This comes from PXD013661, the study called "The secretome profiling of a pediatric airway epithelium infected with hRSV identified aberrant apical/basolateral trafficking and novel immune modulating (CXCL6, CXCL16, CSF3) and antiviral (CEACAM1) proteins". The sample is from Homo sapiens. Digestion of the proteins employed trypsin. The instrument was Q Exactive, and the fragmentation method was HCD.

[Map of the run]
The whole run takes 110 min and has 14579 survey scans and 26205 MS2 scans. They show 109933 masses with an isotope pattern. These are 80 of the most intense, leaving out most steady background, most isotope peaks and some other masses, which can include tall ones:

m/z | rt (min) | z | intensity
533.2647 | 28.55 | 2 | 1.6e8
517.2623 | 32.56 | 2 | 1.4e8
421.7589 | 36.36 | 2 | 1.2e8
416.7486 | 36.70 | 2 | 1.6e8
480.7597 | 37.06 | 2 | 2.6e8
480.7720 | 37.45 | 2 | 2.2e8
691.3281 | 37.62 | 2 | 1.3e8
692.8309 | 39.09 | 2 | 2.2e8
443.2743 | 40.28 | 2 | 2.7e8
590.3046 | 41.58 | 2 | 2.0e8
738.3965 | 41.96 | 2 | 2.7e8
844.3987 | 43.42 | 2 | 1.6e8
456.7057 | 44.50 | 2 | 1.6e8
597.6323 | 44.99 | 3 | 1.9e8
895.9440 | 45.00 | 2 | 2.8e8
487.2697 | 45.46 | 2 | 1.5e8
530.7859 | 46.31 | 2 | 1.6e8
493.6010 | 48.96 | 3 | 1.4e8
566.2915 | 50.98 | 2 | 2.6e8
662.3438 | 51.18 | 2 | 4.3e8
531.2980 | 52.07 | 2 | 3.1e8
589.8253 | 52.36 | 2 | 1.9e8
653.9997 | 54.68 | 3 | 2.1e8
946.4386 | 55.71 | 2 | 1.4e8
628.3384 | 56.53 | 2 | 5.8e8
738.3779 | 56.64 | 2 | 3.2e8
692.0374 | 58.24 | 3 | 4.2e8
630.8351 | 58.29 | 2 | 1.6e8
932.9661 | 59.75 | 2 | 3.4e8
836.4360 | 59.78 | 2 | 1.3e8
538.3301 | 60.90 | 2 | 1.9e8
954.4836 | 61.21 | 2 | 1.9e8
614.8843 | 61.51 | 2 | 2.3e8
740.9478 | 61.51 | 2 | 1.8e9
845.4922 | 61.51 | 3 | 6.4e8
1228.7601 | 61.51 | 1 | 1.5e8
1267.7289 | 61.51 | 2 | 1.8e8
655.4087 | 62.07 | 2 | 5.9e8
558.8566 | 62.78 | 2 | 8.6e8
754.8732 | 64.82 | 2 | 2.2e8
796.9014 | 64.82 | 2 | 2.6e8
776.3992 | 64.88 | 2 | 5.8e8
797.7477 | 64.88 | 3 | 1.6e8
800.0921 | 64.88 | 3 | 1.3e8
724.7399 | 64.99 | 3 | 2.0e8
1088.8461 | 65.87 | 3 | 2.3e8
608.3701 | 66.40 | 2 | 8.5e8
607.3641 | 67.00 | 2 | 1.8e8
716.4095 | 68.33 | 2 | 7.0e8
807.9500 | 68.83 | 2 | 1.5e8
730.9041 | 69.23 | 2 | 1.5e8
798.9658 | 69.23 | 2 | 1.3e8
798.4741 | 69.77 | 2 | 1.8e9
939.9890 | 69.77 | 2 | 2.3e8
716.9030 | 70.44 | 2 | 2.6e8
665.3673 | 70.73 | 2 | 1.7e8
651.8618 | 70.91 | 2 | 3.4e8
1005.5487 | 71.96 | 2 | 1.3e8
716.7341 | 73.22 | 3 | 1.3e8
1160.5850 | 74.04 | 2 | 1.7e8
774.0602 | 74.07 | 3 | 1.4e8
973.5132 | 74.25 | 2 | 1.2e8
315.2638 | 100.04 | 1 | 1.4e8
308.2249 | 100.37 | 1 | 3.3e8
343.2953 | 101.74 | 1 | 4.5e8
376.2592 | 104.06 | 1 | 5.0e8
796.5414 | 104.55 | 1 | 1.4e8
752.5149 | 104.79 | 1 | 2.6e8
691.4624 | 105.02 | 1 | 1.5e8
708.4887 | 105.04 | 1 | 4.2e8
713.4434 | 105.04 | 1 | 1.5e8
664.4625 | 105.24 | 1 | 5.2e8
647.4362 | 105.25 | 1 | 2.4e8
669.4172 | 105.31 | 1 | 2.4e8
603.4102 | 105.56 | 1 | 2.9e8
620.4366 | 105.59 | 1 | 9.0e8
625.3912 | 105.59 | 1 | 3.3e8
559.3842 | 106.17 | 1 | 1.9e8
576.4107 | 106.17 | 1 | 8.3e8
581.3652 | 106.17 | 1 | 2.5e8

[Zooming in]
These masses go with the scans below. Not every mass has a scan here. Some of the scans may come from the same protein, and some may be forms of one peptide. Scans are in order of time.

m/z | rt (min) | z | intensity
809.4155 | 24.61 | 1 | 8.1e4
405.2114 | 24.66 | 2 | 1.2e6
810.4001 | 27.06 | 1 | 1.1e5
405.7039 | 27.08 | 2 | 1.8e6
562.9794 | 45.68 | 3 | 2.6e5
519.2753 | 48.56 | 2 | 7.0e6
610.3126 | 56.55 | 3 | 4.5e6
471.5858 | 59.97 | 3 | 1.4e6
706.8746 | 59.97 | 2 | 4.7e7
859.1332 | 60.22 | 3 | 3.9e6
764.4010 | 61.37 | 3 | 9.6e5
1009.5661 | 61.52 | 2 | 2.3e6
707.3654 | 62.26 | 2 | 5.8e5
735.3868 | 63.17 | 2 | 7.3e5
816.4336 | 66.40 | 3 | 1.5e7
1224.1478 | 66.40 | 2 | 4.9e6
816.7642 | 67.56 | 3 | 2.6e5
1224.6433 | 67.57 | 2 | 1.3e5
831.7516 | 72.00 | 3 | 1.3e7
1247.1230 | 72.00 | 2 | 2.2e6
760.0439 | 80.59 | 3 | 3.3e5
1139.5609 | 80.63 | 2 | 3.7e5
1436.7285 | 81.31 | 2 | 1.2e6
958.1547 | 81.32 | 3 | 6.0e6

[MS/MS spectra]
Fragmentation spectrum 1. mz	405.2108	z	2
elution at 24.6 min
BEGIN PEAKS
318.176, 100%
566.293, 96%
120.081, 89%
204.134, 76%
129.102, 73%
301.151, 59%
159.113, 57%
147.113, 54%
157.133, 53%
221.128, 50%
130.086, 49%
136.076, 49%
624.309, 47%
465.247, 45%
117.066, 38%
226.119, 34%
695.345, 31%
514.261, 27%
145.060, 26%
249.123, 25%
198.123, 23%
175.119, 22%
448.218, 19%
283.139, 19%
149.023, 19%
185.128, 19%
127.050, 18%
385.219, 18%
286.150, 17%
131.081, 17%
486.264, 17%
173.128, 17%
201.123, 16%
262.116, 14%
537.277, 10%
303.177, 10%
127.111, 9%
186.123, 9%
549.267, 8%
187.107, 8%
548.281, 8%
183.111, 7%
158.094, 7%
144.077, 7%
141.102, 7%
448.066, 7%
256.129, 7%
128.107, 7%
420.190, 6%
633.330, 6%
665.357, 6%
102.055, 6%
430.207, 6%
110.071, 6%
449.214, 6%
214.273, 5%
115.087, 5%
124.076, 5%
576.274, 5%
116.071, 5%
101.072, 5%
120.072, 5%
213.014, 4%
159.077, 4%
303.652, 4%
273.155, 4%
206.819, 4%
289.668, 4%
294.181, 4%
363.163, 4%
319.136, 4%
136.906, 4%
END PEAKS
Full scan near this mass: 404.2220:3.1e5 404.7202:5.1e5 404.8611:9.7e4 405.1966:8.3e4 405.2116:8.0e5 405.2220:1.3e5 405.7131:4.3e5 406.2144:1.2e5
Ranking:
1. GSVTFNGK (near certain, 99%)
From: IgGFc-binding protein (FCGBP, Q9Y6R7)
Marked peaks:
ion	m/z
y3	318.176
y5	566.293
Imm-F	120.081
y2	204.134
y1-18	129.102
y3-17	301.151
y1	147.113
internal-TF-28	221.128
y1-17	130.086
y4	465.247
a2	117.066
b3-18	226.119
b2	145.060
internal-TF	249.123
y4-17	448.218
b2-18	127.050
internal-VT-28	173.128
internal-VT	201.123
internal-FN	262.116
y2-18	186.123
y5-17	549.267
y2-17	187.107
y5-18	548.281
internal-VT-18	183.111
internal-TFNG	420.190
y6	665.357
internal-TFN	363.163
Apparently also in the isolation window: LASAYGAR, charge 2, m/z 404.72; its peaks: y1 175.119, b2 185.128, y3 303.177, y5 537.277, y6 624.309, y7 695.345

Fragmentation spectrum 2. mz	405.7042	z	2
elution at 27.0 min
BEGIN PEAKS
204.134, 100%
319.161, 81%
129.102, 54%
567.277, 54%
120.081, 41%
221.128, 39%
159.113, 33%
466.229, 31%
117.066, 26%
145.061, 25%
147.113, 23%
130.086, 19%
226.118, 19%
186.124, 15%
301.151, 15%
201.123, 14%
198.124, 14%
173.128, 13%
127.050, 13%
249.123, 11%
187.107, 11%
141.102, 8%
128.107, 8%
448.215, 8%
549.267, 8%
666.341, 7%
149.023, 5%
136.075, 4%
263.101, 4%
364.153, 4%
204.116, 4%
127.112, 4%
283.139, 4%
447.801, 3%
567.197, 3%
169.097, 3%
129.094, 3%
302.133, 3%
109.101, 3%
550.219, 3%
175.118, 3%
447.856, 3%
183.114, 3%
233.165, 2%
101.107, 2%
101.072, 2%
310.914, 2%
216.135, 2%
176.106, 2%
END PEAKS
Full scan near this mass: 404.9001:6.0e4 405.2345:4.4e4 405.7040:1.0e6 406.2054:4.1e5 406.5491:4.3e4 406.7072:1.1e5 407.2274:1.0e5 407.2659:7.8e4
Relative to scan 1, the neutral mass is about 0.99 Da heavier. The peaks in common include scan 1's b2, y1 and y2. Moved by the same mass: that scan's y3 to 319.161, y4 to 466.229, y5 to 567.277, y6 to 666.341.
Ranking:
1. GSVTFN[Deamidated]GK (near certain, 99%)
From: IgGFc-binding protein (FCGBP, Q9Y6R7)
Marked peaks:
ion	m/z
y2	204.134
y3	319.161
y1-18	129.102
y5	567.277
Imm-F	120.081
internal-TF-28	221.128
y4	466.229
a2	117.066
b2	145.061
y1	147.113
y1-17	130.086
b3-18	226.118
y2-18	186.124
y3-18	301.151
internal-VT	201.123
internal-VT-28	173.128
b2-18	127.050
internal-TF	249.123
y2-17	187.107
y4-18	448.215
y5-18	549.267
y6	666.341
internal-FN[Deamidated]	263.101
y3-17	302.133
internal-VT-18	183.114
Imm-K	101.107
a3	216.135

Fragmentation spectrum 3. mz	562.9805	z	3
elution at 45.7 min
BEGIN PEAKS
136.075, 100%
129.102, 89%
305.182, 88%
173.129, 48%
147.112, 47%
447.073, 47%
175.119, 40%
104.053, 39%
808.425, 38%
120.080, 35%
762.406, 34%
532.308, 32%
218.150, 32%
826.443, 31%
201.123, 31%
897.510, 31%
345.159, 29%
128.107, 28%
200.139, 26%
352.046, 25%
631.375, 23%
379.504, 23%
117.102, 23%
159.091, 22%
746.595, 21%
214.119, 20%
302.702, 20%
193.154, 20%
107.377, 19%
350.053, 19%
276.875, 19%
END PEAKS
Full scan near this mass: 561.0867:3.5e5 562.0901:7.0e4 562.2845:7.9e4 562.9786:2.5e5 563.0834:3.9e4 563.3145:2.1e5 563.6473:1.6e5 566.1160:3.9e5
Ranking:
1. VTVRPGESVMVNISAK (near certain, 99%)
From: IgGFc-binding protein (FCGBP, Q9Y6R7)
Marked peaks:
ion	m/z
y1-18	129.102
y3	305.182
a2	173.129
y1	147.112
Imm-M	104.053
b8-18	808.425
y5	532.308
y2	218.150
b8	826.443
b2	201.123
internal-MVN	345.159
y2-18	200.139
y6	631.375
internal-VN	214.119

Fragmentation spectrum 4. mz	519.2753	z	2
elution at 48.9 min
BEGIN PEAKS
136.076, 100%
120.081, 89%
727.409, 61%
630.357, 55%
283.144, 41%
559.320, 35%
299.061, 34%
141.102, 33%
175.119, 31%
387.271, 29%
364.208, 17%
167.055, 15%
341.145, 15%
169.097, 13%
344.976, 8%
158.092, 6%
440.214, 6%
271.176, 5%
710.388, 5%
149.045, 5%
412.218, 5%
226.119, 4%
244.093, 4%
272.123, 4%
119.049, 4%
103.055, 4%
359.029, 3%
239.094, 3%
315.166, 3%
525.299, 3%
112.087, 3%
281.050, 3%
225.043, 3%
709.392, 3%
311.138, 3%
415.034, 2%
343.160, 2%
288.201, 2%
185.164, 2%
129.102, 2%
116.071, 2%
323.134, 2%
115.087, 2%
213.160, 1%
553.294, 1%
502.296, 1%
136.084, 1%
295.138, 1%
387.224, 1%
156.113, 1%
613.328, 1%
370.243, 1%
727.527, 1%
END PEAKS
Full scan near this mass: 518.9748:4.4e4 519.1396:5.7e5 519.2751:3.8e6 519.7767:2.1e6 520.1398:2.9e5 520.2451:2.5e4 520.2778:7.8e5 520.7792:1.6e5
Ranking:
1. FYPAGDVLR (near certain, 99%)
From: IgGFc-binding protein (FCGBP, Q9Y6R7)
Marked peaks:
ion	m/z
Imm-Y	136.076
Imm-F	120.081
y7	727.409
y6	630.357
a2	283.144
y5	559.320
internal-PA-28	141.102
y1	175.119
y3	387.271
y7^2+	364.208
internal-PAGD	341.145
internal-PA	169.097
y1-17	158.092
internal-PAGDV	440.214
y2-17	271.176
y7-17	710.388
internal-PAG	226.119
internal-AGD	244.093
internal-GDV	272.123
Imm-R-17	112.087
y7-18	709.392
b2	311.138
internal-AGDV	343.160
y2	288.201
internal-VL-28	185.164
internal-VL	213.160
internal-PAGDVL	553.294
y4	502.296
y6-17	613.328
y3-17	370.243

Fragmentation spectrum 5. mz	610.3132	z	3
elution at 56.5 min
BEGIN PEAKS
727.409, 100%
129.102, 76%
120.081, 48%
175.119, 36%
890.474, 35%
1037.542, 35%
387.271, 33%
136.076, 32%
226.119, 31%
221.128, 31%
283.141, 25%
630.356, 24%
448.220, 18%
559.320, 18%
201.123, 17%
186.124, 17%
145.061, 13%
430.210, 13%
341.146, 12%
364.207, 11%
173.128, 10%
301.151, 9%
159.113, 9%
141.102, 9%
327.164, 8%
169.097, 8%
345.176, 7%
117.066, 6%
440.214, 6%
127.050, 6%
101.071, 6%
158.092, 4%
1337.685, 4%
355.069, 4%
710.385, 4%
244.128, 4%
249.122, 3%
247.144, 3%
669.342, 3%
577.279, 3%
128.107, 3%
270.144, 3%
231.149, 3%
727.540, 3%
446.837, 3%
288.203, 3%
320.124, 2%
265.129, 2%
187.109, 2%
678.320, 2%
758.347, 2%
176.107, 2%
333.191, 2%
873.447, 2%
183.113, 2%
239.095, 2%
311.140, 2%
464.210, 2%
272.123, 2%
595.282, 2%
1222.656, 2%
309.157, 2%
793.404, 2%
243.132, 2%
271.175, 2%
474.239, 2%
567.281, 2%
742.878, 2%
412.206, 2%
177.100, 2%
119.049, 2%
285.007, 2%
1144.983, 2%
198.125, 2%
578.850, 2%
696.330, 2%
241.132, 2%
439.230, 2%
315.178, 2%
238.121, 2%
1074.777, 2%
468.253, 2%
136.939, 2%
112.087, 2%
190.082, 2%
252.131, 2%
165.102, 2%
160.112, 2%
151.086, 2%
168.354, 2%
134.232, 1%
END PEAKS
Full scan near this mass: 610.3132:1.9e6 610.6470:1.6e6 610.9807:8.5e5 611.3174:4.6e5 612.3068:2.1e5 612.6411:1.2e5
Compared with scan 2, this peptide measures about 1018.52 Da heavier. Recurring here: scan 2's b2. Moved by the same mass: scan 2's y2 to 1222.656 (y11 here), y3 to 1337.685 (y12 here).
Ranking:
1. GSVTFN[Deamidated]GKFYPAGDVLR (very likely, 95%)
From: IgGFc-binding protein (FCGBP, Q9Y6R7)
Marked peaks:
ion	m/z
y7	727.409
Imm-F	120.081
y1	175.119
y8	890.474
y9	1037.542
y3	387.271
Imm-Y	136.076
b3-18	226.119
internal-TF-28	221.128
y6	630.356
internal-FN[Deamidated]GK	448.220
y5	559.320
internal-VT	201.123
internal-GK	186.124
b2	145.061
internal-PAGD	341.146
y7^2+	364.207
internal-VT-28	173.128
internal-N[Deamidated]GK	301.151
internal-SV-28	159.113
internal-PA-28	141.102
b4-18	327.164
internal-PA	169.097
b4	345.176
a2	117.066
internal-PAGDV	440.214
b2-18	127.050
y1-17	158.092
y12	1337.685
y7-17	710.385
b3	244.128
internal-TF	249.122
y12^2+	669.342
y2	288.203
internal-FN[Deamidated]G	320.124
internal-SV	187.109
internal-GKF	333.191
y8-17	873.447
internal-VT-18	183.113
internal-FY	311.140
internal-GDV	272.123
y11	1222.656
y14^2+	793.404
y2-17	271.175
b5-18	474.239
y13^2+	742.878
internal-KFY	439.230
Imm-R-17	112.087

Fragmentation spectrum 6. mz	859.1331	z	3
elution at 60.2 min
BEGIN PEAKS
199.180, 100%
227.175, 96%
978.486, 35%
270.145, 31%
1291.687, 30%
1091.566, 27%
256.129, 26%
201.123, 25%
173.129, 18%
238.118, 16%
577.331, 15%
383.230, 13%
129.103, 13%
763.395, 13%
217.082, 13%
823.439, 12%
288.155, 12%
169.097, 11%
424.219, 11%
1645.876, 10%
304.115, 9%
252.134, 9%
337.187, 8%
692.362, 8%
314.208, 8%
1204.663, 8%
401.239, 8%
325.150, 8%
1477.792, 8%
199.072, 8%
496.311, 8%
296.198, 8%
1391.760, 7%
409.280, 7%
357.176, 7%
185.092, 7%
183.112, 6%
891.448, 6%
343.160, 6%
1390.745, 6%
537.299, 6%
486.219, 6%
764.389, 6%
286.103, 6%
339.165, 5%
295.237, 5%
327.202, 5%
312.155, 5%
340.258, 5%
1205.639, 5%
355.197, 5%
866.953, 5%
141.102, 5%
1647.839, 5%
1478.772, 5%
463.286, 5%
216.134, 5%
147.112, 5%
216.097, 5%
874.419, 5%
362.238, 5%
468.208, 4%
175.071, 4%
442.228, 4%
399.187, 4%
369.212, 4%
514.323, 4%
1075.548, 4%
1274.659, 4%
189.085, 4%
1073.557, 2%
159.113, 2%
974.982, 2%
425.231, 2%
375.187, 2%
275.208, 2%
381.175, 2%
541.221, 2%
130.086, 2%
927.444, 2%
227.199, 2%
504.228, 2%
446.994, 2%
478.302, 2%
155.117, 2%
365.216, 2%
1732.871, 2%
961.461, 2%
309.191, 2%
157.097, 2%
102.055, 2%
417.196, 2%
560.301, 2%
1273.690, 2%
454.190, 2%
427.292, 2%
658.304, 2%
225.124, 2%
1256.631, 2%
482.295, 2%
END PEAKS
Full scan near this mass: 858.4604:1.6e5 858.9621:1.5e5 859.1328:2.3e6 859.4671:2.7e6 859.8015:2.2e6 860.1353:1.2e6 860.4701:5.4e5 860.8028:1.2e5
Ranking:
1. LLISSLSESPASVSILSQADNTSKK (near certain, 99%)
From: IgGFc-binding protein (FCGBP, Q9Y6R7)
Marked peaks:
ion	m/z
a2	199.180
b2	227.175
y9	978.486
internal-ISS-18	270.145
y12	1291.687
y10	1091.566
internal-SPA	256.129
internal-IS	201.123
internal-IS-28	173.129
internal-SPA-18	238.118
y5	577.331
y1-18	129.103
y7	763.395
internal-SE	217.082
y16^2+	823.439
internal-ISS	288.155
internal-PA	169.097
y16	1645.876
internal-SES	304.115
y6	692.362
internal-LIS	314.208
y11	1204.663
internal-LISS	401.239
y14	1477.792
internal-SE-18	199.072
b5-18	496.311
internal-LIS-18	296.198
b4-18	409.280
internal-SP	185.092
internal-IS-18	183.112
y8	891.448
internal-SPAS	343.160
y13	1390.745
internal-SES-18	286.103
b3	340.258
internal-PASV	355.197
y17^2+	866.953
internal-PA-28	141.102
y4	463.286
internal-SK	216.134
y1	147.112
internal-SQ	216.097
y8-17	874.419
y3	362.238
internal-SS	175.071
internal-PASVS	442.228
b5	514.323
y12-17	1274.659
internal-TS	189.085
y10-18	1073.557
y19^2+	974.982
internal-SSLS	375.187
y2	275.208
y1-17	130.086
y9-17	961.461
internal-SP-28	157.097
Imm-E	102.055
internal-SLSE	417.196
y5-17	560.301
y12-18	1273.690
b4	427.292

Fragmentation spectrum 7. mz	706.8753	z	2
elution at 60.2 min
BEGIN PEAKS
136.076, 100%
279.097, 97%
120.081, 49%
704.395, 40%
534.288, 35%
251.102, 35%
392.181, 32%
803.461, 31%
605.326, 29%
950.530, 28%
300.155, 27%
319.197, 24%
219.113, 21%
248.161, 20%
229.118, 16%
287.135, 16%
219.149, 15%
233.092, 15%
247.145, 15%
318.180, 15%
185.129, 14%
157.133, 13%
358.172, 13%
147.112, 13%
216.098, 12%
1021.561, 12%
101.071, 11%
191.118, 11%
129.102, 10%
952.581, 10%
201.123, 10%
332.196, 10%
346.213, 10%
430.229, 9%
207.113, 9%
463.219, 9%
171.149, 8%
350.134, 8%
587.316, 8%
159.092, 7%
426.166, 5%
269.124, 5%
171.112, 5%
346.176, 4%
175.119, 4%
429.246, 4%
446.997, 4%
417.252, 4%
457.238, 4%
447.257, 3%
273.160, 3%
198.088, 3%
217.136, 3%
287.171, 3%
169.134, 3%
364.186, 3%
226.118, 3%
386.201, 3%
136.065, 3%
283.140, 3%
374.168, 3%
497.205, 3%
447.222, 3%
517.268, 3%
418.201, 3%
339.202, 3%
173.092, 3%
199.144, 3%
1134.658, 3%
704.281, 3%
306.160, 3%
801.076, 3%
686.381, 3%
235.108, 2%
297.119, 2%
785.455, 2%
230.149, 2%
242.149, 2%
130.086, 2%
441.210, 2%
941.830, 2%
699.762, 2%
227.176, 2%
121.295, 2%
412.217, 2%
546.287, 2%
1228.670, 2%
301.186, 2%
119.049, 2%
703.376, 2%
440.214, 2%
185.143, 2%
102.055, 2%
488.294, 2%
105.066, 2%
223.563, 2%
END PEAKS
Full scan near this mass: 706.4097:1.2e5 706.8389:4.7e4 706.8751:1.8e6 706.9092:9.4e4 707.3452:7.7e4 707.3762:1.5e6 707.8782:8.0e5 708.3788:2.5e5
Ranking:
1. YDLAFVVASQATK (near certain, 99%)
From: IgGFc-binding protein (FCGBP, Q9Y6R7)
Marked peaks:
ion	m/z
Imm-Y	136.076
b2	279.097
Imm-F	120.081
y7	704.395
y5	534.288
a2	251.102
b3	392.181
y8	803.461
y6	605.326
y9	950.530
internal-DLA	300.155
y3	319.197
internal-AF	219.113
y2	248.161
internal-DL	229.118
internal-ASQ	287.135
internal-FV-28	219.149
internal-FV	247.145
internal-AFV	318.180
internal-LA	185.129
internal-LA-28	157.133
internal-ASQA	358.172
y1	147.112
internal-SQ	216.098
y10	1021.561
Imm-Q	101.071
internal-AF-28	191.118
y1-18	129.102
internal-DL-28	201.123
internal-LAF	332.196
internal-FVV	346.213
y4-17	430.229
b4	463.219
internal-VV-28	171.149
y6-18	587.316
internal-ASQ-18	269.124
internal-VA	171.112
y4-18	429.246
internal-AFVV	417.252
y4	447.257
internal-SQ-18	198.088
a3	364.186
internal-VASQ	386.201
b3-18	374.168
internal-DLAF	447.222
internal-AT	173.092
internal-VV	199.144
y11	1134.658
y7-18	686.381
y8-18	785.455
y2-18	230.149
y1-17	130.086
y3-18	301.186

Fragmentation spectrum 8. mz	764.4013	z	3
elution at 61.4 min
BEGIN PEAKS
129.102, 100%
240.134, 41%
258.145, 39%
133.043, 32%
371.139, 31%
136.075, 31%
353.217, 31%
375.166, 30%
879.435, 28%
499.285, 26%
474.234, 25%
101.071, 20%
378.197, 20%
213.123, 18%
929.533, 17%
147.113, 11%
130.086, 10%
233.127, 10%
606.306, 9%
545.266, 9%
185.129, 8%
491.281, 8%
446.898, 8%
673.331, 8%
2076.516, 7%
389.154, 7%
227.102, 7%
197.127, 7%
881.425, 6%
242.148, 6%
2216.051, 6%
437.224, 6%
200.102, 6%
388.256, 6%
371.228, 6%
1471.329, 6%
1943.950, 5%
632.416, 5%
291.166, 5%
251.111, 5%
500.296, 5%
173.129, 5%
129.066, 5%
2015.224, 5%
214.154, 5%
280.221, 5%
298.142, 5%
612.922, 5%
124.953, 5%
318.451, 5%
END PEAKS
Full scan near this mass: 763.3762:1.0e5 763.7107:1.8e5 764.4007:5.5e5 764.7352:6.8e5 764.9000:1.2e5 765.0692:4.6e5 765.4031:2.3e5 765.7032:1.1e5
Ranking:
1. [Carbamidomethyl]-VTLQPYNVAQLQSSVDLSGSK (toss-up, 40%)
2. anything else (toss-up, 60%)
From: IgGFc-binding protein (FCGBP, Q9Y6R7), if the peptide is right
Marked peaks:
ion	m/z
a1	129.102
b2-18	240.134
b2	258.145
Imm-Y	136.075
b3-18	353.217
internal-PYN	375.166
y9	879.435
b4	499.285
internal-PYNV	474.234
Imm-Q	101.071
y4	378.197
y1	147.113
y1-17	130.086
y6	606.306
y5	491.281
internal-PYNVAQ	673.331
internal-LQ	242.148
internal-AQ	200.102
b3	371.228
y3	291.166
internal-LQ-28	214.154

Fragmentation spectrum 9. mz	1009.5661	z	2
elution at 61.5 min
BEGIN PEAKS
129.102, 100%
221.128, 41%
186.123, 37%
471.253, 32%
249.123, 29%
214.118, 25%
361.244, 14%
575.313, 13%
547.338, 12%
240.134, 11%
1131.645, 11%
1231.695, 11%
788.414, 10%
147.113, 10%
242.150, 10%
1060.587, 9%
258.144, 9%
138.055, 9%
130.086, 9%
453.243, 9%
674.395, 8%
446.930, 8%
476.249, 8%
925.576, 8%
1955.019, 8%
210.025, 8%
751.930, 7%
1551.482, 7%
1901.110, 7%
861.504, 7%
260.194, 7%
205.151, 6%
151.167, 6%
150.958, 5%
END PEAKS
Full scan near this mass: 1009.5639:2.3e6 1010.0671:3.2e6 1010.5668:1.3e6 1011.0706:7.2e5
Ranking:
1. NVKEFAVVAGAAGASVSVTLK (very likely, 90%)
From: IgGFc-binding protein (FCGBP, Q9Y6R7)
Marked peaks:
ion	m/z
y1-18	129.102
a2	186.123
b4	471.253
b2	214.118
y3	361.244
y5	547.338
internal-ASV-18	240.134
y13	1131.645
y1	147.113
y12	1060.587
internal-ASV	258.144
y1-17	130.086
b4-18	453.243
internal-KEFA	476.249
y9	861.504
y2	260.194

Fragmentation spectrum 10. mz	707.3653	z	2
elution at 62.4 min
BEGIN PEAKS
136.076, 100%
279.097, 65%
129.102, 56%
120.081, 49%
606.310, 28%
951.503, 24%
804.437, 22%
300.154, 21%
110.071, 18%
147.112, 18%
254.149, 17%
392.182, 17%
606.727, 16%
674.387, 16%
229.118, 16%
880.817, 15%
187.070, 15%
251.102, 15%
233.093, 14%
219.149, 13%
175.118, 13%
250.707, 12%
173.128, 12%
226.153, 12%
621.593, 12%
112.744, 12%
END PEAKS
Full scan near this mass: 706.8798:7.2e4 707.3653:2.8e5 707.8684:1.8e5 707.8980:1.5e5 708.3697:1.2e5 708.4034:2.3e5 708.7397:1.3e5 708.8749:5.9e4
Compared with scan 7, this peptide measures about 0.98 Da heavier. Recurring here: that scan's b2, b3 and y1. Shifted by that mass: that scan's y6 to 606.310, y8 to 804.437, y9 to 951.503.
Ranking:
1. YDLAFVVASQ[Deamidated]ATK (very likely, 90%)
From: IgGFc-binding protein (FCGBP, Q9Y6R7)
Marked peaks:
ion	m/z
Imm-Y	136.076
b2	279.097
y1-18	129.102
Imm-F	120.081
y6	606.310
y9	951.503
y8	804.437
internal-DLA	300.154
y1	147.112
b3	392.182
internal-DL	229.118
a2	251.102

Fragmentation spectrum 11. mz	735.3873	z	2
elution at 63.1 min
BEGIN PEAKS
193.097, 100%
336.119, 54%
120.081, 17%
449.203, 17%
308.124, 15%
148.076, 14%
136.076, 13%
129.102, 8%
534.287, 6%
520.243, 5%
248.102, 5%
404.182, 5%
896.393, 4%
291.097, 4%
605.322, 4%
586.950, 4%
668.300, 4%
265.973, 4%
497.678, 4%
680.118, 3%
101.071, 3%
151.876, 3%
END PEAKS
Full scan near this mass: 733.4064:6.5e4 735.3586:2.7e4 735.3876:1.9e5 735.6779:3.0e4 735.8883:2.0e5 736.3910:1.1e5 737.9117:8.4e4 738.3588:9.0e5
Ranking:
1. [Carbamidomethyl]-YDLAFVVASQATK (toss-up, 40%)
2. anything else (toss-up, 60%)
From: IgGFc-binding protein (FCGBP, Q9Y6R7), if the peptide is right
Marked peaks:
ion	m/z
a1	193.097
b2	336.119
Imm-F	120.081
b3	449.203
a2	308.124
Imm-Y	136.076
y1-18	129.102
y5	534.287
b4	520.243
y6	605.322
Imm-Q	101.071

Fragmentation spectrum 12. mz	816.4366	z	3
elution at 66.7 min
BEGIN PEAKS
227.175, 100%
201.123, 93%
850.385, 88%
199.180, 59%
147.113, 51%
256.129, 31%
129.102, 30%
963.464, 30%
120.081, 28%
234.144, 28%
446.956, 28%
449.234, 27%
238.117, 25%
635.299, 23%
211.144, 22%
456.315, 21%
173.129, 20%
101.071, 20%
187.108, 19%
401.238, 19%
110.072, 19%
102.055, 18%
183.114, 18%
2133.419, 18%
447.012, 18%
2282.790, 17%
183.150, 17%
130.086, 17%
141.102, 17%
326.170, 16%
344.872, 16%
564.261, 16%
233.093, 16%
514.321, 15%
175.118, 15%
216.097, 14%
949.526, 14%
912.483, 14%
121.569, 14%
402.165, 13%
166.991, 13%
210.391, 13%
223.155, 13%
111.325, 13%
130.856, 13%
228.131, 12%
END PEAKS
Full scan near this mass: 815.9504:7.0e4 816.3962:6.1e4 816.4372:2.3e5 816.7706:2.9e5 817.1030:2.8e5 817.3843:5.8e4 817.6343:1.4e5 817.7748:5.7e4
Relative to scan 6, the neutral mass is about 128.09 Da lighter. Recurring here: scan 6's b2, b5 and y1. Moved by the same mass: that scan's y3 to 234.144 (y2 here), y5 to 449.234 (y4 here), y6 to 564.261 (y5 here), y7 to 635.299 (y6 here), y9 to 850.385 (y8 here).
Ranking:
1. LLISSLSESPASVSILSQADNTSK (very likely, 90%)
From: IgGFc-binding protein (FCGBP, Q9Y6R7)
Marked peaks:
ion	m/z
b2	227.175
y8	850.385
a2	199.180
y1	147.113
internal-SPA	256.129
y1-18	129.102
y9	963.464
y2	234.144
y4	449.234
internal-SPA-18	238.117
y6	635.299
Imm-Q	101.071
internal-LISS	401.238
Imm-E	102.055
y1-17	130.086
y5	564.261
b5	514.321

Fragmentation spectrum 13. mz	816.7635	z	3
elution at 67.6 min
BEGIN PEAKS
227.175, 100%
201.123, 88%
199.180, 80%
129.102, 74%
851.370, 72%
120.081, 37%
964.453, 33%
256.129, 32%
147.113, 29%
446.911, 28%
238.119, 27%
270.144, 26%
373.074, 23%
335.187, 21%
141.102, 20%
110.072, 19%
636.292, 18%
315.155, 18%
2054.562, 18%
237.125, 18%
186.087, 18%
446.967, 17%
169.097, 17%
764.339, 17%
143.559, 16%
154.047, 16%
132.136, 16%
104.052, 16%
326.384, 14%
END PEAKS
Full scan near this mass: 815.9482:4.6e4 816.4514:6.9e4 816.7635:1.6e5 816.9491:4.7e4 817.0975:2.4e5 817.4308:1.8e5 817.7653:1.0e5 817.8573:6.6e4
Relative to scan 12, the neutral mass is about 0.98 Da heavier. Shared peaks include that scan's b2 and y1. Moved by the same mass: that scan's y8 to 851.370, y9 to 964.453.
Ranking:
1. LLISSLSESPASVSILSQADN[Deamidated]TSK (very likely, 85%)
2. anything else (long shot, 15%)
From: IgGFc-binding protein (FCGBP, Q9Y6R7)
Marked peaks:
ion	m/z
b2	227.175
a2	199.180
y1-18	129.102
y8	851.370
y9	964.453
internal-SPA	256.129
y1	147.113
internal-SPA-18	238.119
y7	764.339

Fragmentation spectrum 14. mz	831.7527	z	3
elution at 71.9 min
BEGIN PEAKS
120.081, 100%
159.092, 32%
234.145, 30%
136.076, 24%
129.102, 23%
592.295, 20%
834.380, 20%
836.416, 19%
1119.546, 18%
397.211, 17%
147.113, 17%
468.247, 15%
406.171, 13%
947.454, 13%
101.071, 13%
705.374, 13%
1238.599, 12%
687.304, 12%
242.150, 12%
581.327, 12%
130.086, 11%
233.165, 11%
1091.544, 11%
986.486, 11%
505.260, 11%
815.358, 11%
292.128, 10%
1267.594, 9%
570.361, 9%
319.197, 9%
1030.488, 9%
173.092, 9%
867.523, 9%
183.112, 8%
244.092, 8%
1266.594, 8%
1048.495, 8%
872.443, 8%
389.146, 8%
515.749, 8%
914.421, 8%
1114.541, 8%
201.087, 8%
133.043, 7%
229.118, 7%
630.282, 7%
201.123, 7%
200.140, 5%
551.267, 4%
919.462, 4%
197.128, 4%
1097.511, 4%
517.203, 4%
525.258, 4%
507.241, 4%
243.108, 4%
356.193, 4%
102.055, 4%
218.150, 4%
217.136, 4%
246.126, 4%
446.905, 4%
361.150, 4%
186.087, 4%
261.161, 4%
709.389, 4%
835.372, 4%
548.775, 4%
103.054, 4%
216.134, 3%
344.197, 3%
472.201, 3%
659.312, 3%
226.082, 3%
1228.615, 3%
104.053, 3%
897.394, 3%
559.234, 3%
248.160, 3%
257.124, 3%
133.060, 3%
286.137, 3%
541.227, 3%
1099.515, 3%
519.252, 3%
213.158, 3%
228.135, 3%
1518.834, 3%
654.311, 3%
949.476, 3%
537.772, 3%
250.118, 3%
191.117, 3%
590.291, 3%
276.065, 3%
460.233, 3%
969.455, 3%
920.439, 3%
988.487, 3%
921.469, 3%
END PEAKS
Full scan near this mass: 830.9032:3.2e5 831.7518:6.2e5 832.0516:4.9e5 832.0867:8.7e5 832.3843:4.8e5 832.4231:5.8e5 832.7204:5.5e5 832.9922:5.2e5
Ranking:
1. NTGREEFLTAFLQNYQLAYSK (near certain, 99%)
From: IgGFc-binding protein (FCGBP, Q9Y6R7)
Marked peaks:
ion	m/z
Imm-F	120.081
y2	234.145
Imm-Y	136.076
y1-18	129.102
b7	834.380
b10	1119.546
y3	397.211
y1	147.113
y4	468.247
internal-QNY	406.171
b8	947.454
Imm-Q	101.071
b6	687.304
internal-LQ	242.150
y5	581.327
y1-17	130.086
internal-FL-28	233.165
a10	1091.544
y8	986.486
internal-YQ	292.128
b11 M+1	1267.594
b9-18	1030.488
internal-TA	173.092
b11	1266.594
b9	1048.495
y7	872.443
b9-18^2+	515.749
y9	1114.541
b10-18^2+	551.267
a8	919.462
y9-17	1097.511
internal-QN	243.108
internal-LQN	356.193
Imm-E	102.055
internal-FL	261.161
y6	709.389
y9-18^2+	548.775
y2-18	216.134
a6	659.312
b5-17	541.227
internal-LQNY	519.252
y8-17	969.455
Apparently also in the isolation window: AEGSDVANAVLDGADC[Carbamidomethyl]IMLSGETAK, charge 3, m/z 832.05; its peaks: b2 201.087, y2 218.150, y3 319.197, y5 505.260, b6 559.234, y6 592.295, y7 705.374, y8 836.416, b10 914.421

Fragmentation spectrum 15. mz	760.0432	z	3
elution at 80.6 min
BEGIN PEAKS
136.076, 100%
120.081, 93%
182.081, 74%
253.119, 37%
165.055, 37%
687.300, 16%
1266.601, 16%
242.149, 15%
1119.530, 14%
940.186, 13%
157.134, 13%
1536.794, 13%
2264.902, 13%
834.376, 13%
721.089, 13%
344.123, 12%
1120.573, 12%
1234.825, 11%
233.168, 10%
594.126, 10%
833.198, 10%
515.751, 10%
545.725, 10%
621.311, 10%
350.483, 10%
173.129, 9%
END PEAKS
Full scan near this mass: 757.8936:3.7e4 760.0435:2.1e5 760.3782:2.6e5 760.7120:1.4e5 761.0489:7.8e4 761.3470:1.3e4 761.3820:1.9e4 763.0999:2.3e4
Compared with scan 14, this peptide measures about 215.13 Da lighter. Shared peaks include scan 14's b6, b7, b10 and b11. Moved by the same mass: that scan's y3 to 182.081 (y1 here), y4 to 253.119 (y2 here).
Ranking:
1. NTGREEFLTAFLQNYQLAY (very likely, 90%)
From: IgGFc-binding protein (FCGBP, Q9Y6R7)
Marked peaks:
ion	m/z
Imm-Y	136.076
Imm-F	120.081
y1	182.081
y2	253.119
b6	687.300
b11	1266.601
internal-LQ	242.149
b10	1119.530
b7	834.376
b9-18^2+	515.751

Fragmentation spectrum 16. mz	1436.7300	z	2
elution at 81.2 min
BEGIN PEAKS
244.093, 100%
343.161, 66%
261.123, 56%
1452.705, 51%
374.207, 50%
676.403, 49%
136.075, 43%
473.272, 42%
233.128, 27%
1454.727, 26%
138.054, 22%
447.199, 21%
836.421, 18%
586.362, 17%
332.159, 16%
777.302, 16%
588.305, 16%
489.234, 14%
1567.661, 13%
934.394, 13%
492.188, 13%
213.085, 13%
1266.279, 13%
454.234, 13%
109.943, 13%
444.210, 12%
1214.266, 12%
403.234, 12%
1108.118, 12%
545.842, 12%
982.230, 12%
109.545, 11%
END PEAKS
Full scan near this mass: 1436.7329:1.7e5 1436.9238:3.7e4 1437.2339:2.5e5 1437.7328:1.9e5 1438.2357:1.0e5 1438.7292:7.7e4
Ranking:
1. NEVTYDPYLVLIPDVAAYC[Carbamidomethyl]PAYVVK (very likely, 90%)
From: IgGFc-binding protein (FCGBP, Q9Y6R7)
Marked peaks:
ion	m/z
b2	244.093
b3	343.161
internal-PY	261.123
y13	1452.705
internal-PYL	374.207
y6	676.403
Imm-Y	136.075
internal-PYLV	473.272
internal-PY-28	233.128
internal-PYLVL	586.362
internal-PAY	332.159
internal-DPYL	489.234
internal-AYC[Carbamidomethyl]P	492.188
internal-DP	213.085
b4	444.210

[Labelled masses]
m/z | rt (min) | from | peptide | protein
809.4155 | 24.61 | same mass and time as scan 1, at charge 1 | GSVTFNGK | FCGBP
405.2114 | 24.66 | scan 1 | GSVTFNGK | FCGBP
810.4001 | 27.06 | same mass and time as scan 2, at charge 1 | GSVTFN[Deamidated]GK | FCGBP
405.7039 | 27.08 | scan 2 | GSVTFN[Deamidated]GK | FCGBP
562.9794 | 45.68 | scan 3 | VTVRPGESVMVNISAK | FCGBP
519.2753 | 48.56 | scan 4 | FYPAGDVLR | FCGBP
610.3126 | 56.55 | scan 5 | GSVTFN[Deamidated]GKFYPAGDVLR | FCGBP
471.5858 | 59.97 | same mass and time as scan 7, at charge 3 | YDLAFVVASQATK | FCGBP
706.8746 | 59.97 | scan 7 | YDLAFVVASQATK | FCGBP
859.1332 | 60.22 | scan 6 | LLISSLSESPASVSILSQADNTSKK | FCGBP
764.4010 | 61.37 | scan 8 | [Carbamidomethyl]-VTLQPYNVAQLQSSVDLSGSK (only a guess) | FCGBP, if the peptide is right
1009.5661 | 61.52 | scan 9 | NVKEFAVVAGAAGASVSVTLK | FCGBP
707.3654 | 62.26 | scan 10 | YDLAFVVASQ[Deamidated]ATK | FCGBP
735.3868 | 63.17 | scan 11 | [Carbamidomethyl]-YDLAFVVASQATK (only a guess) | FCGBP, if the peptide is right
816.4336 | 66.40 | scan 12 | LLISSLSESPASVSILSQADNTSK | FCGBP
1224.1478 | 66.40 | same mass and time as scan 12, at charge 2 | LLISSLSESPASVSILSQADNTSK | FCGBP
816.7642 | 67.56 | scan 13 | LLISSLSESPASVSILSQADN[Deamidated]TSK | FCGBP
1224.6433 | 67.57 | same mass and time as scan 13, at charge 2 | LLISSLSESPASVSILSQADN[Deamidated]TSK | FCGBP
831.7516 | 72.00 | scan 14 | NTGREEFLTAFLQNYQLAYSK | FCGBP
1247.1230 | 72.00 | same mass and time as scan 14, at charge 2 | NTGREEFLTAFLQNYQLAYSK | FCGBP
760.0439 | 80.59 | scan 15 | NTGREEFLTAFLQNYQLAY | FCGBP
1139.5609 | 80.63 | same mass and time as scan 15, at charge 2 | NTGREEFLTAFLQNYQLAY | FCGBP
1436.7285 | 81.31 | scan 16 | NEVTYDPYLVLIPDVAAYC[Carbamidomethyl]PAYVVK | FCGBP
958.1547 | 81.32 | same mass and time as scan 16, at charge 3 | NEVTYDPYLVLIPDVAAYC[Carbamidomethyl]PAYVVK | FCGBP

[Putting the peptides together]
- Scans 1, 2, 3, 4, 5, 6, 7, 9, 10, 12, 13, 14, 15 and 16: 11 peptides of IgGFc-binding protein (FCGBP, Q9Y6R7). These scans cover residues 30-50, 55-95, 155-192, 263-275 and 325-349 of its 5405 residues. Scans 8 and 11 may belong here too.